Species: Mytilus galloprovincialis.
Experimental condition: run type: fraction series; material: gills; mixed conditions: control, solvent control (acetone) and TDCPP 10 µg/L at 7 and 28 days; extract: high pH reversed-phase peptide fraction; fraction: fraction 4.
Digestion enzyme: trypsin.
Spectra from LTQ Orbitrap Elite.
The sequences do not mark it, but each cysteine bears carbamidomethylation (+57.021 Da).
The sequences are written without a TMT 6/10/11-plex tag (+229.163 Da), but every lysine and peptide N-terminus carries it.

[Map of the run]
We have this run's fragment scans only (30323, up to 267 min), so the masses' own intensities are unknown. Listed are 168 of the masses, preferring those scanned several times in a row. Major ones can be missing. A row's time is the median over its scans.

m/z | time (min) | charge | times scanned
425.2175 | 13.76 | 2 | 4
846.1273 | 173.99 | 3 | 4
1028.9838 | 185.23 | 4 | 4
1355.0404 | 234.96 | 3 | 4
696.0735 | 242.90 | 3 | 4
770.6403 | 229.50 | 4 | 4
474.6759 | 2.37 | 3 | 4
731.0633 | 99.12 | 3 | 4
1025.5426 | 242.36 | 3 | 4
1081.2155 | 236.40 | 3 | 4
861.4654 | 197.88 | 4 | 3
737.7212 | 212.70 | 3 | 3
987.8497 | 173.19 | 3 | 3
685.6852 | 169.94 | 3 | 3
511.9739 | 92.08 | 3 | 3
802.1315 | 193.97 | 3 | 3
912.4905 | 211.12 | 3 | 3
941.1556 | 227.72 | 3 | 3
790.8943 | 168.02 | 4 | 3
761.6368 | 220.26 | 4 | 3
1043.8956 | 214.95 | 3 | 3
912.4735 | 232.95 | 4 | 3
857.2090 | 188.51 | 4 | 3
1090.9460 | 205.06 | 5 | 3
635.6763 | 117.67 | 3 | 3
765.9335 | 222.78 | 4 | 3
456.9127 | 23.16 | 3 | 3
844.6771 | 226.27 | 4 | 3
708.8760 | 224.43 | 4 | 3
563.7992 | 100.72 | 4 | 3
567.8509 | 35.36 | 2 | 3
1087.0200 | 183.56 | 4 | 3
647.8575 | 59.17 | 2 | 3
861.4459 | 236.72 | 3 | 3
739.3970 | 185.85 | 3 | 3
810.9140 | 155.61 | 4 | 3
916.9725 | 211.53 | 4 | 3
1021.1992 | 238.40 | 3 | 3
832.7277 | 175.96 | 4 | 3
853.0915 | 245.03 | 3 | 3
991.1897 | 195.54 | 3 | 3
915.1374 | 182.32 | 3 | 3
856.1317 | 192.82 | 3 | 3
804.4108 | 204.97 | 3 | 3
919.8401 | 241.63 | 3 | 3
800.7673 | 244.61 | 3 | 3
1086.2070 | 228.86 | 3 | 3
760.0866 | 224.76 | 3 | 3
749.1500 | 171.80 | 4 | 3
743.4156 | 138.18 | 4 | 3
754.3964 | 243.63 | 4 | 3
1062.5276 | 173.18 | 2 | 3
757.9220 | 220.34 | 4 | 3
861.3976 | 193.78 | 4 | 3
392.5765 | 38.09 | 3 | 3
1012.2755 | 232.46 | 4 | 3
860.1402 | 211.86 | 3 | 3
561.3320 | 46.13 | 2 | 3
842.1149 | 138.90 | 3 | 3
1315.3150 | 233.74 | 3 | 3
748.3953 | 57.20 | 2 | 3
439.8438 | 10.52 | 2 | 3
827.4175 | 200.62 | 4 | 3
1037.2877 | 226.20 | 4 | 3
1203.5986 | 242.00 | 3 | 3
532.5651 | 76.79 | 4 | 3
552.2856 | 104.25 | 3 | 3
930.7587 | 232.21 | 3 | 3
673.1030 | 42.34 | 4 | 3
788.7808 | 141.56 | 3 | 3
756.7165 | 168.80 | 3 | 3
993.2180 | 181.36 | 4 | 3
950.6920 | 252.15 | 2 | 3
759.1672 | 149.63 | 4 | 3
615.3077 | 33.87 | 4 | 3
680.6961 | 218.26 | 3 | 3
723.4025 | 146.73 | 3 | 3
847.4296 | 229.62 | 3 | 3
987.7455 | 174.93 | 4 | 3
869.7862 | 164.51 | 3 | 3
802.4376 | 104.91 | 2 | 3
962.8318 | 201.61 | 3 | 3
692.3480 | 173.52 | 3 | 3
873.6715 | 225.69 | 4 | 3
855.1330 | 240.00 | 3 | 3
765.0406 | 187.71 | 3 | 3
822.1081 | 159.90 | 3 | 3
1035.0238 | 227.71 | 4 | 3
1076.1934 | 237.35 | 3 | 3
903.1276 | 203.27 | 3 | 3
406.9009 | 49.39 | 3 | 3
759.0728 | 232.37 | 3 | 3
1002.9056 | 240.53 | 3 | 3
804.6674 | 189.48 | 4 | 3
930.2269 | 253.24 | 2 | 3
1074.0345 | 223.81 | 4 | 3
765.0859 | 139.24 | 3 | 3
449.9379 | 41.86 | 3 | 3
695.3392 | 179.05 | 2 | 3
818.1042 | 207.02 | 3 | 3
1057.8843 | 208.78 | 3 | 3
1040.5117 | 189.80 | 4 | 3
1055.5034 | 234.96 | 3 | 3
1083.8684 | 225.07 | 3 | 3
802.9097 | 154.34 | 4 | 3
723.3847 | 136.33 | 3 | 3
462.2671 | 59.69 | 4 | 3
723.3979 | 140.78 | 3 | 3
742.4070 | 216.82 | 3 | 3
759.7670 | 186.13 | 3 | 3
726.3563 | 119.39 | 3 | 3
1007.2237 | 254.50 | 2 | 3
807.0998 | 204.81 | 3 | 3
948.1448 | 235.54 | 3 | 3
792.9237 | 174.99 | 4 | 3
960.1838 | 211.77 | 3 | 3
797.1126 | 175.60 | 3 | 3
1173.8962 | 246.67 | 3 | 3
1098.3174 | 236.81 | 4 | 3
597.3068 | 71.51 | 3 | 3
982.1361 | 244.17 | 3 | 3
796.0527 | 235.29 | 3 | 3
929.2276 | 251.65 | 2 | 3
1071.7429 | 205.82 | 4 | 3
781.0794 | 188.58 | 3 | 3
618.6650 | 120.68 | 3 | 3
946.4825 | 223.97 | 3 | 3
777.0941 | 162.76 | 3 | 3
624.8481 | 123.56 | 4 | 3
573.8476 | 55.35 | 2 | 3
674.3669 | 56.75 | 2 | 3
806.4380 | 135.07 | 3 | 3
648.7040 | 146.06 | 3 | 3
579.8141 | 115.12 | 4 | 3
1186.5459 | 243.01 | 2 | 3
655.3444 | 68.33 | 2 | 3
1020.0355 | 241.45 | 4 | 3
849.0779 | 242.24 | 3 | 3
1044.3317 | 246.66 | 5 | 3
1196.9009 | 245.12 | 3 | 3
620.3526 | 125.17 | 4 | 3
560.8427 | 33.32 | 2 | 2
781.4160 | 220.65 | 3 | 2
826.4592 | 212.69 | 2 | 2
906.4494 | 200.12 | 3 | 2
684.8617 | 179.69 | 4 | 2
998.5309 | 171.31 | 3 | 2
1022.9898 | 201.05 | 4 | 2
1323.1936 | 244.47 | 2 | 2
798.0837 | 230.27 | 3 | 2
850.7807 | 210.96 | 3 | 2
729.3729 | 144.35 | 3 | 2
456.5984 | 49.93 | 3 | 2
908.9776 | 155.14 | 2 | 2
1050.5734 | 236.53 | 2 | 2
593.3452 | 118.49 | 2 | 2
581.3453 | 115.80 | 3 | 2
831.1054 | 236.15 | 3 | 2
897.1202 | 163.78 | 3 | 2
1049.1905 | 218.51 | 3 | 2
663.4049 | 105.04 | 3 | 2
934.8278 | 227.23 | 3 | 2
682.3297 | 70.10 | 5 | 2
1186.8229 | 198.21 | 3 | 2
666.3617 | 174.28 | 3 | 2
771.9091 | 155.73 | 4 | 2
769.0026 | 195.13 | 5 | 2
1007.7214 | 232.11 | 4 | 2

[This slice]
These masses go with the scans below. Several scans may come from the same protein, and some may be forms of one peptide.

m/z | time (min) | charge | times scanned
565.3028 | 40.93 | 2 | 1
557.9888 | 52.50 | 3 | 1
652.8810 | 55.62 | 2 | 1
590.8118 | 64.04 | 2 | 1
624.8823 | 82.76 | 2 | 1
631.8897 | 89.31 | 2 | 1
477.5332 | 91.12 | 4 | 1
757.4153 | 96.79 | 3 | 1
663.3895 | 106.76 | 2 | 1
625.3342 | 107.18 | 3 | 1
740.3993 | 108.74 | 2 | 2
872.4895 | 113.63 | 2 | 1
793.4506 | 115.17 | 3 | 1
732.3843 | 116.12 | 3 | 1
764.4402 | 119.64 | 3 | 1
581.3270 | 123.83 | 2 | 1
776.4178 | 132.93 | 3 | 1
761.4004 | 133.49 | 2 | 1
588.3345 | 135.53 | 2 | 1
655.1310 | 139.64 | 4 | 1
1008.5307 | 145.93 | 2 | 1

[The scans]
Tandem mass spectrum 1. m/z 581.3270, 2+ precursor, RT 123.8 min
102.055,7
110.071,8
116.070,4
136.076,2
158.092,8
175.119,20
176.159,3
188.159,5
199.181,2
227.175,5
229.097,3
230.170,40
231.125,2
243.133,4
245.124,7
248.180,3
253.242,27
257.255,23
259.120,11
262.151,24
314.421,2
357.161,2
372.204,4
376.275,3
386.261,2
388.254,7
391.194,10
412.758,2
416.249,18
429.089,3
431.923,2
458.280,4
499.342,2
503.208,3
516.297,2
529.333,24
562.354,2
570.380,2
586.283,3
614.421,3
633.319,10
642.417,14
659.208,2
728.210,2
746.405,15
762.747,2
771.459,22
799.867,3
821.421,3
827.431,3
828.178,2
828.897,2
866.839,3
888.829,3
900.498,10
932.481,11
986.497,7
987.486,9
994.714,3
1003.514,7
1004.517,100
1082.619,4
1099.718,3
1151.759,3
Top hit: WILEESR (0.99)
Fragment ions:
230.170  whole tag
262.151  y2
529.333  b2
771.459  b4
175.119  y1
416.249  b1
746.405  y6
642.417  b3
900.498  b5
391.194  y3
633.319  y5
158.092  y1-NH3
388.254  a1
102.055  immonium E
245.124  y2-NH3
614.421  a3
503.208  y4-NH3

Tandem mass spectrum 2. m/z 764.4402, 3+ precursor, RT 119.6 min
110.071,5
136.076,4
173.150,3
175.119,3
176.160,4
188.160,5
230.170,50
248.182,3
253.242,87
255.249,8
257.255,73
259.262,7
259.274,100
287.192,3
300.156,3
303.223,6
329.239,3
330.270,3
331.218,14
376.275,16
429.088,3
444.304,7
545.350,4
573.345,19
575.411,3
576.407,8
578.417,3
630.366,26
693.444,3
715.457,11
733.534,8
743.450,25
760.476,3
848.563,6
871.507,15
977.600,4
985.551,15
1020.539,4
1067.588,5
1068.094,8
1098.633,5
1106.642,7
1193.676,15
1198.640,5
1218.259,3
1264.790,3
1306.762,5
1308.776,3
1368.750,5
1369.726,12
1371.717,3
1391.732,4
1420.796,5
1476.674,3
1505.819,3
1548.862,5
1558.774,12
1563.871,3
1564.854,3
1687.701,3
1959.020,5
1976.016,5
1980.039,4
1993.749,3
Top hit: TLEGLQNLSEEDKK (0.99)
Fragment ions:
230.170  whole tag
630.366  b4
743.450  b5
573.345  b3
376.275  y1
985.551  b7
1193.676  y6
871.507  b6
331.218  b1
1558.774  b12
715.457  a5
733.534  y2
1106.642  y5
444.304  b2
303.223  a1
848.563  y3
1548.862  y9
1420.796  y8
1098.633  b8
1306.762  y7
545.350  a3
977.600  y4
300.156  LEG internal

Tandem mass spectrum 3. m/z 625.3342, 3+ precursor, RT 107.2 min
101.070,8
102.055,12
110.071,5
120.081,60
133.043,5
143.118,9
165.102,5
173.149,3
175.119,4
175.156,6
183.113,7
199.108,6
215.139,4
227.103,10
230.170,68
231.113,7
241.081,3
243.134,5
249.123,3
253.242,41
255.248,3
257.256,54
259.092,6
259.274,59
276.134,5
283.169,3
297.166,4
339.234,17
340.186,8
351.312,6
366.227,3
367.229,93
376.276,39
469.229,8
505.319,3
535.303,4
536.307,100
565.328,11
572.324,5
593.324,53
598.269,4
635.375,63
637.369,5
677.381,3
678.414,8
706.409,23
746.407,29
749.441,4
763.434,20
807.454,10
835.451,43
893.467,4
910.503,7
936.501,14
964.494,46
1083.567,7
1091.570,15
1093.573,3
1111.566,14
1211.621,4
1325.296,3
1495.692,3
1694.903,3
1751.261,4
Top hit: HPELEEFQVCK (0.99)
Fragment ions:
536.307  y2
367.229  b1
230.170  whole tag
635.375  y3
120.081  immonium F
593.324  b3
964.494  b6
835.451  b5
376.276  y1
746.407  y4-NH3
706.409  b4
763.434  y4
339.234  a1
1111.566  b7
936.501  a6
102.055  immonium E
565.328  a3
807.454  a5
227.103  PE internal
101.070  immonium Q
340.186  PEL internal
678.414  a4
469.229  PELE internal
910.503  y5
1083.567  a7
259.092  EE internal
199.108  PE-CO internal
110.071  immonium H
243.134  EL internal
133.043  immonium C(cam)
276.134  FQ internal
215.139  EL-CO internal
297.166  b3++
598.269  PELEE internal
241.081  EE-H2O internal

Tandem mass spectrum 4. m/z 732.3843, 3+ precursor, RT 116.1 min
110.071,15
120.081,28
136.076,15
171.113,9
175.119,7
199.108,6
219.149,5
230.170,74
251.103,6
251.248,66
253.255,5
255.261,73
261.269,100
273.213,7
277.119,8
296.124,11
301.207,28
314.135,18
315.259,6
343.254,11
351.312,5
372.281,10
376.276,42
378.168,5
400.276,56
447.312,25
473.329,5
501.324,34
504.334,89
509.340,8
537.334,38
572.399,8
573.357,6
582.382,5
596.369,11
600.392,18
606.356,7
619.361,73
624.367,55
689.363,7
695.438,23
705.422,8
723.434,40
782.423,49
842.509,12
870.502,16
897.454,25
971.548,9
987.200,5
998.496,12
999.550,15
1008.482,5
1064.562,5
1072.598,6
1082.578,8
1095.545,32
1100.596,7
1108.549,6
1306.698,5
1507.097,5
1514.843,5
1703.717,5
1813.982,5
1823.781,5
Top hit: IGHSVFETPTDYN[+0.9840]GAK (0.99)
Fragment ions:
504.334  y3
230.170  whole tag
619.361  y4
400.276  b2
624.367  b4
782.423  y5
376.276  y1
723.434  b5
537.334  b3
1095.545  y8
120.081  immonium F
897.454  y6
447.312  y2
695.438  a5
314.135  PTD internal
870.502  b6
999.550  b7
110.071  immonium H
136.076  immonium Y
842.509  a6
998.496  y7
596.369  a4
343.254  b1
296.124  PTD-H2O internal
372.281  a2
171.113  TP-CO internal
971.548  a7
277.119  FE internal
1082.578  b8-H2O
705.422  b5-H2O
509.340  a3
606.356  b4-H2O
1100.596  b8
199.108  TP internal
1072.598  a8
315.259  a1
378.168  FET internal

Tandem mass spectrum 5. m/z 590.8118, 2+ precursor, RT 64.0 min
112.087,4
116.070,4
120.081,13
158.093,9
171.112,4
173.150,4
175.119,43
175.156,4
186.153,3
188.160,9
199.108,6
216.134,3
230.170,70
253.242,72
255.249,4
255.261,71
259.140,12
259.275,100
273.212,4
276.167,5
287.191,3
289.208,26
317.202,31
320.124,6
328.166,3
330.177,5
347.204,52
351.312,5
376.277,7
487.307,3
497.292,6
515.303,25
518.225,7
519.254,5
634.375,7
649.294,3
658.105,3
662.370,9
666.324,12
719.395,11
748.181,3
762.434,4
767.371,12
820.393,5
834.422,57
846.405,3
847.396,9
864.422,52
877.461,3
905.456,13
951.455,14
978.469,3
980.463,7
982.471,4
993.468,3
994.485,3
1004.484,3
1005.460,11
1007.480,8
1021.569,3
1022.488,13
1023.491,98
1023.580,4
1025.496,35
Top hit: SPTFGDATR (0.99)
Fragment ions:
230.170  whole tag
834.422  b6
864.422  y8
347.204  y3
175.119  y1
317.202  b1
289.208  a1
515.303  b3
905.456  b7
120.081  immonium F
259.140  y2-NH3
666.324  y6
767.371  y7
719.395  b5
158.093  y1-NH3
847.396  y8-NH3
662.370  b4
634.375  a4
518.225  PTFGD internal
320.124  FGD internal
497.292  b3-H2O
276.167  y2
330.177  y3-NH3
519.254  y5
112.087  immonium R-NH3
846.405  y8-H2O
877.461  a7
649.294  y6-NH3
487.307  a3

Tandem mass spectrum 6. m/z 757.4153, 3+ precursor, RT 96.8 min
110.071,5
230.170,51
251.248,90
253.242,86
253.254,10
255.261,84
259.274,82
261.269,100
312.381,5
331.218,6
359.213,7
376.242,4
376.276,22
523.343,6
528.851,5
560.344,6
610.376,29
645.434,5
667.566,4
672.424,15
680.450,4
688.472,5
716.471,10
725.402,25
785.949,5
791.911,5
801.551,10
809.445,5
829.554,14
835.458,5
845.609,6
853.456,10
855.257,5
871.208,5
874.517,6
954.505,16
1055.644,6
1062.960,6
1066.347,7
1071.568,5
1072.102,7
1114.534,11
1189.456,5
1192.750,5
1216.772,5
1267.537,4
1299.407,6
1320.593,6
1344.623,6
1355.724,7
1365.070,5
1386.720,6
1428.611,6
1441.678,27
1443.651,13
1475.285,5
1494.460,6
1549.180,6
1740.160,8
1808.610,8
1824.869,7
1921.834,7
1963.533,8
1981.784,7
Top hit: EKLPETCTQDSFK (0.99)
Fragment ions:
230.170  whole tag
610.376  y3
1441.678  y10
725.402  y4
376.276  y1
954.505  y6
829.554  b3
1114.534  y7
853.456  y5
716.471  b2
801.551  a3
359.213  b1
1344.623  y9
331.218  a1
523.343  y2
1055.644  b5
688.472  a2
835.458  y5-H2O

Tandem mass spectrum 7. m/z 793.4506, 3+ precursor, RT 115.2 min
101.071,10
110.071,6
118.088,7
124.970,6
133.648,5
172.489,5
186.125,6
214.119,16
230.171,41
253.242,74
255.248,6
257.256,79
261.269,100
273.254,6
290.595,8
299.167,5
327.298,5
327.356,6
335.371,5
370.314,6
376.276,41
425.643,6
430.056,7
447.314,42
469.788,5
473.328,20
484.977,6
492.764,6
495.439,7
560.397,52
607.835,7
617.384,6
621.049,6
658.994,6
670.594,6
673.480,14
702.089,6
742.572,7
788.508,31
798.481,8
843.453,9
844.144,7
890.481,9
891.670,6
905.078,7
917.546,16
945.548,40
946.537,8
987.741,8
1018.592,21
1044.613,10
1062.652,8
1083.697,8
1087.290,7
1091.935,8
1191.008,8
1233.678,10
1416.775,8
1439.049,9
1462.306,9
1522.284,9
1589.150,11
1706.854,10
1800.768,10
Top hit: KNEDVTSQTEDILAK (0.99)
Fragment ions:
560.397  y3
447.314  y2
376.276  y1
230.171  whole tag
945.548  b4
788.508  y5
1018.592  y7
917.546  y6
673.480  y4
1044.613  b5
101.071  immonium Q
1233.678  y9
1416.775  y11-NH3
607.835  b7-H2O++

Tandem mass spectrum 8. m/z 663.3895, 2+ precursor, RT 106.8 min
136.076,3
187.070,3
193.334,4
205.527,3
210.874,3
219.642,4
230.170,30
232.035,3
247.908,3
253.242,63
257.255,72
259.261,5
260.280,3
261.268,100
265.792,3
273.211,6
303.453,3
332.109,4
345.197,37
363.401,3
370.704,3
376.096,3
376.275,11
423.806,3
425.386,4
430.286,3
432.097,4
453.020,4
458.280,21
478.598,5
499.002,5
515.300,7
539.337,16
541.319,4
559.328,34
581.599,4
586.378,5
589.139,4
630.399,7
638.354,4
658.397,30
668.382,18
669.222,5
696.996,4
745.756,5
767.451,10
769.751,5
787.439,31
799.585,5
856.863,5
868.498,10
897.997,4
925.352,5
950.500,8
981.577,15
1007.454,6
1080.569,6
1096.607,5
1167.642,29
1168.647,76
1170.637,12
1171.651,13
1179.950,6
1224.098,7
Top hit: DLTVEYK (0.99)
Fragment ions:
345.197  b1
559.328  b3
787.439  b5
658.397  b4
230.170  whole tag
458.280  b2
668.382  y3
539.337  y2
981.577  y6
376.275  y1
767.451  y4
868.498  y5
950.500  b6
630.399  a4
541.319  b3-H2O
430.286  a2
136.076  immonium Y

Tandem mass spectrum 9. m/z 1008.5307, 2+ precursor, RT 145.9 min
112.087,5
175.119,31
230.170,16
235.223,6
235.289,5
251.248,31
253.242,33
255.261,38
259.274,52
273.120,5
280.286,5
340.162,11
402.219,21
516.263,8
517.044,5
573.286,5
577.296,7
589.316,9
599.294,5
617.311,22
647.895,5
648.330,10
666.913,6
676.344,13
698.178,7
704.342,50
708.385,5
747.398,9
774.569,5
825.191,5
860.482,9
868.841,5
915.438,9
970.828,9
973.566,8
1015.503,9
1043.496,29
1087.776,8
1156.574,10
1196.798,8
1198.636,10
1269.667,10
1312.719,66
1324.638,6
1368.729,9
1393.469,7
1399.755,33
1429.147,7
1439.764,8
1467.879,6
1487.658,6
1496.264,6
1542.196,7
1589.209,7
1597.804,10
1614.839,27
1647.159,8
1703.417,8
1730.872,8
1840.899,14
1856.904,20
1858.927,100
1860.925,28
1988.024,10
Top hit: GDNTSPNQLLVAVTSDR (0.99)
Fragment ions:
1312.719  y12
704.342  b5
1399.755  y13
175.119  y1
1043.496  b8
1614.839  y15
617.311  b4
402.219  b2
230.170  whole tag
676.344  a5
340.162  PNQ internal
1597.804  y15-NH3
1269.667  b10
1156.574  b9
1198.636  y11-NH3
648.330  y6
589.316  a4
747.398  y7
860.482  y8
1015.503  a8
915.438  b7
1368.729  b11
516.263  b3
1439.764  b12
973.566  y9
577.296  y5
112.087  immonium R-NH3
599.294  b4-H2O
273.120  y2-NH3

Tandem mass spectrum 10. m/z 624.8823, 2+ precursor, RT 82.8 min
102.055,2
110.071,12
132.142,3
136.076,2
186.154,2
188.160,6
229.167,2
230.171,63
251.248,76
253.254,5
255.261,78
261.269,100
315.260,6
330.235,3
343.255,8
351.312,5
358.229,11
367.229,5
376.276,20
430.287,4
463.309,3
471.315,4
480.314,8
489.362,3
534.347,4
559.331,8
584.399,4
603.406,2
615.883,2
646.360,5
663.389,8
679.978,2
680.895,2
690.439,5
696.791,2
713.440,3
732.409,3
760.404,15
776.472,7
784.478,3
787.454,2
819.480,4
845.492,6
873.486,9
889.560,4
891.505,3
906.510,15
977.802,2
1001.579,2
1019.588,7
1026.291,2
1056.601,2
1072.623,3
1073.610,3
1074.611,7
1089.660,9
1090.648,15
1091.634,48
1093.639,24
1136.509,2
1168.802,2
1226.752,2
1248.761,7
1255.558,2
Top hit: LSESNIK (0.90)
Fragment ions:
230.171  whole tag
376.276  y1
760.404  b5
906.510  y6
873.486  b6
343.255  b1
559.331  b3
1248.761  p
845.492  a6
315.260  a1
690.439  y4
646.360  b4
430.287  b2
819.480  y5
489.362  y2
732.409  a5
603.406  y3
102.055  immonium E
615.883  p-H2O++

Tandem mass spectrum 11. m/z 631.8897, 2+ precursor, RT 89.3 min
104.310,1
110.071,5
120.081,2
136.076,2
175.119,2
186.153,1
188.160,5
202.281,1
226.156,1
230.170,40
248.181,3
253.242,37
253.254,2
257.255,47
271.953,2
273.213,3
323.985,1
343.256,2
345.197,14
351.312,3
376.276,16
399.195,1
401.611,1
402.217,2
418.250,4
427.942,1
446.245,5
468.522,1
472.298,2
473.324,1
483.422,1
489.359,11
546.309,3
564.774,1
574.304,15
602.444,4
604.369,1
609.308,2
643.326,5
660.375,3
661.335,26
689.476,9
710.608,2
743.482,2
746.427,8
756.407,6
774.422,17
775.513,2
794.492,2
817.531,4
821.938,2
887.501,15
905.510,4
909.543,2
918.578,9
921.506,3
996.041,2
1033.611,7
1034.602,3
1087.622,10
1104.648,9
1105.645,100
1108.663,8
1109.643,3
Top hit: DTQSILK (0.99)
Fragment ions:
230.170  whole tag
661.335  b4
774.422  b5
376.276  y1
574.304  b3
887.501  b6
345.197  b1
489.359  y2
918.578  y6
689.476  y4
746.427  a5
756.407  b5-H2O
446.245  b2
643.326  b4-H2O
817.531  y5
418.250  a2
602.444  y3
546.309  a3

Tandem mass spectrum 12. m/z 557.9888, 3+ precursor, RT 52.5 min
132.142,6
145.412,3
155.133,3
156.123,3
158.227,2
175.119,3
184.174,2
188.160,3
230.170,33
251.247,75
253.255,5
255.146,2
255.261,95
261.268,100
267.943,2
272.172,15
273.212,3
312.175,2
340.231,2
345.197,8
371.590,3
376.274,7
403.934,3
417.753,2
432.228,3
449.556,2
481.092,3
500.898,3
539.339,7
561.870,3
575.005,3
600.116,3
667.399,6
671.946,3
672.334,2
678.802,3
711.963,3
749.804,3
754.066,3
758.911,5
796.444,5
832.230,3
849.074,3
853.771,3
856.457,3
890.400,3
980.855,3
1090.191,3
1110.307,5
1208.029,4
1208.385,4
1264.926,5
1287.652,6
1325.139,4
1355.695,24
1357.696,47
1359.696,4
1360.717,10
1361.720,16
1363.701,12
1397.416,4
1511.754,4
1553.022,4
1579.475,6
Top hit: DSSKEQYK (0.90)
Fragment ions:
230.170  whole tag
345.197  b1
539.339  y2
376.274  y1
667.399  y3
796.444  y4
432.228  b2

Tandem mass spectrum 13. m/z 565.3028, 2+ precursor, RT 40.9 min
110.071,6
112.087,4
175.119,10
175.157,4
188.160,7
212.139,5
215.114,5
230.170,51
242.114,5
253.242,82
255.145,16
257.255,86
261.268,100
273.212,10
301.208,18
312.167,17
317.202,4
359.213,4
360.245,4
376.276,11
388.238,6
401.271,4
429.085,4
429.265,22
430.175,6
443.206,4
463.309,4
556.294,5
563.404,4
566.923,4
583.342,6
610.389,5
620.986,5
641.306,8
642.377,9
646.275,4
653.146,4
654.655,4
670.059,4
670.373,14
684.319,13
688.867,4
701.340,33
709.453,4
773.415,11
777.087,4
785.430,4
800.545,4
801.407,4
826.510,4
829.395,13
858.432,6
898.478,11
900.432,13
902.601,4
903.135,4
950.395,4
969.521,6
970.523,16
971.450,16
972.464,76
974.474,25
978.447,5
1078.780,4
Top hit: AQPGSMGPR (0.99)
Fragment ions:
230.170  whole tag
701.340  y7
429.265  b2
301.208  b1
312.167  y3-NH3
255.145  y2-NH3
670.373  b5
684.319  y7-NH3
829.395  y8
773.415  a6
175.119  y1
273.212  a1
642.377  a5
858.432  b7
430.175  PGSMG internal
583.342  b4
242.114  PGS internal
556.294  p-H2O++
112.087  immonium R-NH3
401.271  a2
443.206  y4-NH3
801.407  b6

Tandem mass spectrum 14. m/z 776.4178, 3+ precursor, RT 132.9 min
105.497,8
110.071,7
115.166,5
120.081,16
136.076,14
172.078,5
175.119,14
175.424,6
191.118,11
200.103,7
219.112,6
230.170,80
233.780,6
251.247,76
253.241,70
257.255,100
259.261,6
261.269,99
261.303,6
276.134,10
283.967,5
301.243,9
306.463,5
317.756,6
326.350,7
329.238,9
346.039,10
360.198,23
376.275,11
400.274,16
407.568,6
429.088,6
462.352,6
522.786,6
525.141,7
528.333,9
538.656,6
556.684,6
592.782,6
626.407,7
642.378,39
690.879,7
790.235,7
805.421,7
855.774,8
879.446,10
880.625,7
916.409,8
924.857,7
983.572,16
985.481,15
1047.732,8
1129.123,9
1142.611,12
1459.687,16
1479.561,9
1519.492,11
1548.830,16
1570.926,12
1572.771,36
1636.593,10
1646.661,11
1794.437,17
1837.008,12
Top hit: VAQNILDSDYKFDNAR (0.99)
Fragment ions:
230.170  whole tag
642.378  b4
1572.771  y11
360.198  y3
120.081  immonium F
1459.687  y10
983.572  b7
400.274  b2
136.076  immonium Y
175.119  y1
1142.611  y7
528.333  b3
329.238  b1
301.243  a1

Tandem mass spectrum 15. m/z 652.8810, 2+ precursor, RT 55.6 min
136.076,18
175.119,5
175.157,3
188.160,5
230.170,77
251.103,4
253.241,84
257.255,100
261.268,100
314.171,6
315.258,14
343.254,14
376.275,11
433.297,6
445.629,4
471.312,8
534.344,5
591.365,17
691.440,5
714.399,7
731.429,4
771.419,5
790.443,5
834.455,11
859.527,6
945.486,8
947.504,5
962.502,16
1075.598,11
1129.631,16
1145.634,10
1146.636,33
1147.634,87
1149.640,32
Top hit: IQNEGTGK (0.95)
Fragment ions:
230.170  whole tag
591.365  y4
962.502  y7
315.258  a1
343.254  b1
376.275  y1
834.455  y6
945.486  y7-NH3
471.312  b2
714.399  b4
433.297  y2
534.344  y3
771.419  b5

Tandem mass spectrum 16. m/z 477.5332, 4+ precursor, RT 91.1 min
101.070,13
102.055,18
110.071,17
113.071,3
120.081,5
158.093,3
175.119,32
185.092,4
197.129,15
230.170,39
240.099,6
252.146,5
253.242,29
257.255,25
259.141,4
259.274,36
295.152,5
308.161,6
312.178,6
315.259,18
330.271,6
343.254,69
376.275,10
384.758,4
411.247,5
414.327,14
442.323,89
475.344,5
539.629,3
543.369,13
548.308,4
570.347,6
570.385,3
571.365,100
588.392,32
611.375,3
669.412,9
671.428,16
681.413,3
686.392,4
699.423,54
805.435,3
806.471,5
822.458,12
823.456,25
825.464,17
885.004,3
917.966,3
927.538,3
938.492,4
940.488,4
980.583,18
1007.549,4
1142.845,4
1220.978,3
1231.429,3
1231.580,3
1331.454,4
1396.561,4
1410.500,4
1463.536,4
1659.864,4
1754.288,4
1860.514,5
Top hit: LVEQIDPDKVHR (0.99)
Fragment ions:
571.365  b3
442.323  b2
343.254  b1
699.423  b4
230.170  whole tag
175.119  y1
980.583  y6
102.055  immonium E
315.259  a1
110.071  immonium H
671.428  a4
414.327  a2
101.070  immonium Q
543.369  a3
669.412  PDKV internal
312.178  y2
570.347  PDK internal
411.247  y3
295.152  y2-NH3
806.471  PDKVH internal
548.308  y7++
384.758  y4++
681.413  b4-H2O
158.093  y1-NH3
927.538  b6

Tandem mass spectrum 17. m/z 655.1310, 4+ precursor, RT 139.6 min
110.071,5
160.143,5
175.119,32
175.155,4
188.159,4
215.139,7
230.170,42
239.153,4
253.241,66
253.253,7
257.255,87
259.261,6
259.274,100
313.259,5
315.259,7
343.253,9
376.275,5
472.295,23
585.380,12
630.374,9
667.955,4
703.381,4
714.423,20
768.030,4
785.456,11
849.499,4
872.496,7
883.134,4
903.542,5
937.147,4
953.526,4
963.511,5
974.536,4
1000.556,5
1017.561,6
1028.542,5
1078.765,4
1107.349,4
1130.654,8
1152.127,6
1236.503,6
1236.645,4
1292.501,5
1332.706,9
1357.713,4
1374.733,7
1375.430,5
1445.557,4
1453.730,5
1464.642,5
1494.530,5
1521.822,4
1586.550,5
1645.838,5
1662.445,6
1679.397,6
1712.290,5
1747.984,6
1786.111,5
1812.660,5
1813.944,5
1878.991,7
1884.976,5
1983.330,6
Top hit: IEIEATKEDLQEIKDR (0.99)
Fragment ions:
230.170  whole tag
175.119  y1
472.295  b2
714.423  b4
585.380  b3
785.456  b5
343.253  b1
630.374  y3-NH3
1130.654  y7
315.259  a1
872.496  y5-NH3
1374.733  y9
1000.556  y6-NH3
1357.713  y9-NH3
703.381  TKED internal

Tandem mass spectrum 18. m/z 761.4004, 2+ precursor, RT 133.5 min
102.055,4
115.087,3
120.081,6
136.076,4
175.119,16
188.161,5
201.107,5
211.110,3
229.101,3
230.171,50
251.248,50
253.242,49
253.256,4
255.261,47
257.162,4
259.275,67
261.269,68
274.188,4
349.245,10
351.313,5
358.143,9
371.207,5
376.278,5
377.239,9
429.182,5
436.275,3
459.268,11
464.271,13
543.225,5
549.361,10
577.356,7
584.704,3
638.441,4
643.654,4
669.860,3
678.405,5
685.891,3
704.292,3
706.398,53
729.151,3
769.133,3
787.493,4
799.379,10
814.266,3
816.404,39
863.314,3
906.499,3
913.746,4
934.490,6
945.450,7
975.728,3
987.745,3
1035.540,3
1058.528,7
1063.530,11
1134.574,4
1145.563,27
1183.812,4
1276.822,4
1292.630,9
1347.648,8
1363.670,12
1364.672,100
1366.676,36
Top hit: FSIEPMEANVR (0.99)
Fragment ions:
706.398  b4
230.171  whole tag
816.404  y7
1145.563  y10
175.119  y1
464.271  b2
459.268  y4
1063.530  b7
799.379  y7-NH3
349.245  a1
549.361  a3
377.239  b1
358.143  EPM internal
1058.528  y9
945.450  y8
577.356  b3
934.490  b6
120.081  immonium F
543.225  PMEAN internal
678.405  a4
429.182  PMEA internal
371.207  y3-NH3
257.162  y2-NH3
1134.574  b8
274.188  y2
102.055  immonium E
1035.540  a7
436.275  a2
906.499  a6

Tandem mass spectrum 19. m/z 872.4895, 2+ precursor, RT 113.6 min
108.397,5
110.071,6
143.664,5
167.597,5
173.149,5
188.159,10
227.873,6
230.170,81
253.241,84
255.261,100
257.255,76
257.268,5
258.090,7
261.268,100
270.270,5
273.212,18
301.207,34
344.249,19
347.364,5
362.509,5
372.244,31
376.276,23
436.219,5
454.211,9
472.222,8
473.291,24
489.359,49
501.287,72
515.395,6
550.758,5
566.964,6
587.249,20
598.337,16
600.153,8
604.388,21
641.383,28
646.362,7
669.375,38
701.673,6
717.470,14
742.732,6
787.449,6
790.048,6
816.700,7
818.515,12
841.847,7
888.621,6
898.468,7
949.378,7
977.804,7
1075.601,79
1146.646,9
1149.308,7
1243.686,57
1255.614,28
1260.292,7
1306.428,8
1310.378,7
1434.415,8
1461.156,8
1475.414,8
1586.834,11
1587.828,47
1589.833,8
Top hit: AAEPAPCTIDLK (0.99)
Fragment ions:
230.170  whole tag
1075.601  y7
501.287  b3
1243.686  y9
489.359  y2
669.375  b5
301.207  b1
372.244  b2
641.383  a5
1255.614  b10
473.291  a3
376.276  y1
604.388  y3
587.249  PCTID internal
344.249  a2
273.212  a1
598.337  b4
717.470  y4
818.515  y5
1146.646  y8
472.222  PCTI internal
258.090  PC internal

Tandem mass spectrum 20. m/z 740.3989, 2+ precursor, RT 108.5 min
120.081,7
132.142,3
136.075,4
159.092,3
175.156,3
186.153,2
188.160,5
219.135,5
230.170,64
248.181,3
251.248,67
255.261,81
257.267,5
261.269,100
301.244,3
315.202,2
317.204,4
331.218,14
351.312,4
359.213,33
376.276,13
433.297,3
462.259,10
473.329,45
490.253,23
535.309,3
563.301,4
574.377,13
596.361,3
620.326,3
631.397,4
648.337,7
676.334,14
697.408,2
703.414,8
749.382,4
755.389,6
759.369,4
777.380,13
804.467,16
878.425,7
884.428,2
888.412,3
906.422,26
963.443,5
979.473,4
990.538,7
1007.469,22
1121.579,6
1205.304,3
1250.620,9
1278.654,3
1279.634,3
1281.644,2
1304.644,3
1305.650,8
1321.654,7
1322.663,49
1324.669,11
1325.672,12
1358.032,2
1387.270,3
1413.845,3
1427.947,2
Top hit: EMWTETPK (0.99)
Fragment ions:
230.170  whole tag
473.329  y2
359.213  b1
906.422  b5
490.253  b2
1007.469  b6
804.467  y5
676.334  b3
331.218  a1
376.276  y1
777.380  b4
574.377  y3
462.259  a2
703.414  y4
648.337  a3
990.538  y6
878.425  a5
1121.579  y7
979.473  a6
759.369  b4-H2O
749.382  a4
888.412  b5-H2O
159.092  immonium W

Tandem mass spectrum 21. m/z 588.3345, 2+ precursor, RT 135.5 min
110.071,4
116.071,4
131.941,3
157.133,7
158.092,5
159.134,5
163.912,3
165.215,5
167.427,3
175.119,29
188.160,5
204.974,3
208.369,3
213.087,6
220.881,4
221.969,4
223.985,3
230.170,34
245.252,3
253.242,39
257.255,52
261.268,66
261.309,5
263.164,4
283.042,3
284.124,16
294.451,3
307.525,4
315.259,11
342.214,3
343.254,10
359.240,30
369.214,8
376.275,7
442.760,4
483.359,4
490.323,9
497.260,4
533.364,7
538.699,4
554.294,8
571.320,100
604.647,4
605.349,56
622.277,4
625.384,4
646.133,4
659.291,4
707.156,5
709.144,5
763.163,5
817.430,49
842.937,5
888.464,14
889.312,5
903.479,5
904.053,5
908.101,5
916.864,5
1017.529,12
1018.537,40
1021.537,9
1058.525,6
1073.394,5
Top hit: LFDPDAIR (0.70)
Fragment ions:
571.320  y5
605.349  b3
817.430  b5
230.170  whole tag
359.240  y3
175.119  y1
284.124  PDA internal
888.464  b6
315.259  a1
343.254  b1
490.323  b2
554.294  y5-NH3
213.087  DP internal
158.092  y1-NH3
342.214  y3-NH3

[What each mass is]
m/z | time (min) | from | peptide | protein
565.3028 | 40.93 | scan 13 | AQPGSMGPR | VWFA domain-containing protein (A0A8B6GEK1)
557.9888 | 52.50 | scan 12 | DSSKEQYK | Kinesin-like protein 6 (A0A8B6FW02)
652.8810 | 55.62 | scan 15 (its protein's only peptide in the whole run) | IQNEGTGK | Forkhead box protein O3 (A0A8B6C8Z4) (rests on one peptide)
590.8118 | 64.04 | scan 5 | SPTFGDATR | ATP synthase subunit gamma (A0A8B6GU32)
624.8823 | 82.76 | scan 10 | LSESNIK | Uncharacterized protein (A0A8B6G582)
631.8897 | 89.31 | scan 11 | DTQSILK | a variant or close relative of Fibrinogen C-terminal domain-containing protein (A0A8B6G1U4)
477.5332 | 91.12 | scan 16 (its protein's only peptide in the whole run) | LVEQIDPDKVHR | Dynein heavy chain, axonemal (A0A8B6CV28) (rests on one peptide)
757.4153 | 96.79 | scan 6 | EKLPETCTQDSFK | Uncharacterized protein (A0A8B6G582)
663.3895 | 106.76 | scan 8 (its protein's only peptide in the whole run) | DLTVEYK | Translocon-associated protein subunit beta (A0A8B6E3A2) (rests on one peptide)
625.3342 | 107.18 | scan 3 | HPELEEFQVCK | NADP-dependent oxidoreductase domain-containing protein (A0A8B6GN13)
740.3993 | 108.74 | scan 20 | EMWTETPK | Small nuclear ribonucleoprotein Sm D2 (A0A8B6F648)
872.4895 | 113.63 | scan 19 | AAEPAPCTIDLK | Uncharacterized protein (A0A8B6G582)
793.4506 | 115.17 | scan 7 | KNEDVTSQTEDILAK | Uncharacterized protein (A0A8B6C705)
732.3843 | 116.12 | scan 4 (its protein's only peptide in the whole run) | IGHSVFETPTDYN[+0.9840]GAK | Toll interacting protein (W5XU87) (rests on one peptide)
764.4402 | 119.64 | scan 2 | TLEGLQNLSEEDKK | VWFA domain-containing protein (A0A8B6GEK1)
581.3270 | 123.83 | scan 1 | WILEESR | Fibrinogen C-terminal domain-containing protein (A0A8B6G1U4)
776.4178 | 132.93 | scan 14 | VAQNILDSDYKFDNAR | ATP synthase subunit gamma (A0A8B6GU32)
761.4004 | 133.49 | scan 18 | FSIEPMEANVR | Kinesin-like protein 6 (A0A8B6FW02)
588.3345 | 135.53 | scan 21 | LFDPDAIR (uncertain) | Transcription elongation factor SPT5 (A0A8B6DXZ5), if the peptide is right
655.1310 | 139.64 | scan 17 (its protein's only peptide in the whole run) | IEIEATKEDLQEIKDR | NADH dehydrogenase [ubiquinone] 1 alpha subcomplex subunit 6 (A0A8B6BYB8) (rests on one peptide)
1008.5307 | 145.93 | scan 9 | GDNTSPNQLLVAVTSDR | ATP synthase subunit gamma (A0A8B6GU32)

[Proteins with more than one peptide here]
- Scans 1 and 11: 2 peptides of Fibrinogen C-terminal domain-containing protein (MGAL_10B040373, A0A8B6G1U4) or of its close relatives.
- Scans 2 and 13: 2 peptides of VWFA domain-containing protein (MGAL_10B006586, A0A8B6GEK1). These scans cover residues 452-460 and 468-481 of its 1241 residues.
- Scans 5, 9 and 14: 3 peptides of ATP synthase subunit gamma (MGAL_10B036546, A0A8B6GU32). These scans cover residues 77-93 and 152-176 of its 289 residues.
- Scans 6, 10 and 19: 3 peptides of Uncharacterized protein (MGAL_10B026103, A0A8B6G582). These scans cover residues 196-208, 220-226 and 289-300 of its 1096 residues.
- Scans 12 and 18: 2 peptides of Kinesin-like protein 6 (MGAL_10B076304, A0A8B6FW02). These scans cover residues 493-503 and 540-547 of its 1037 residues.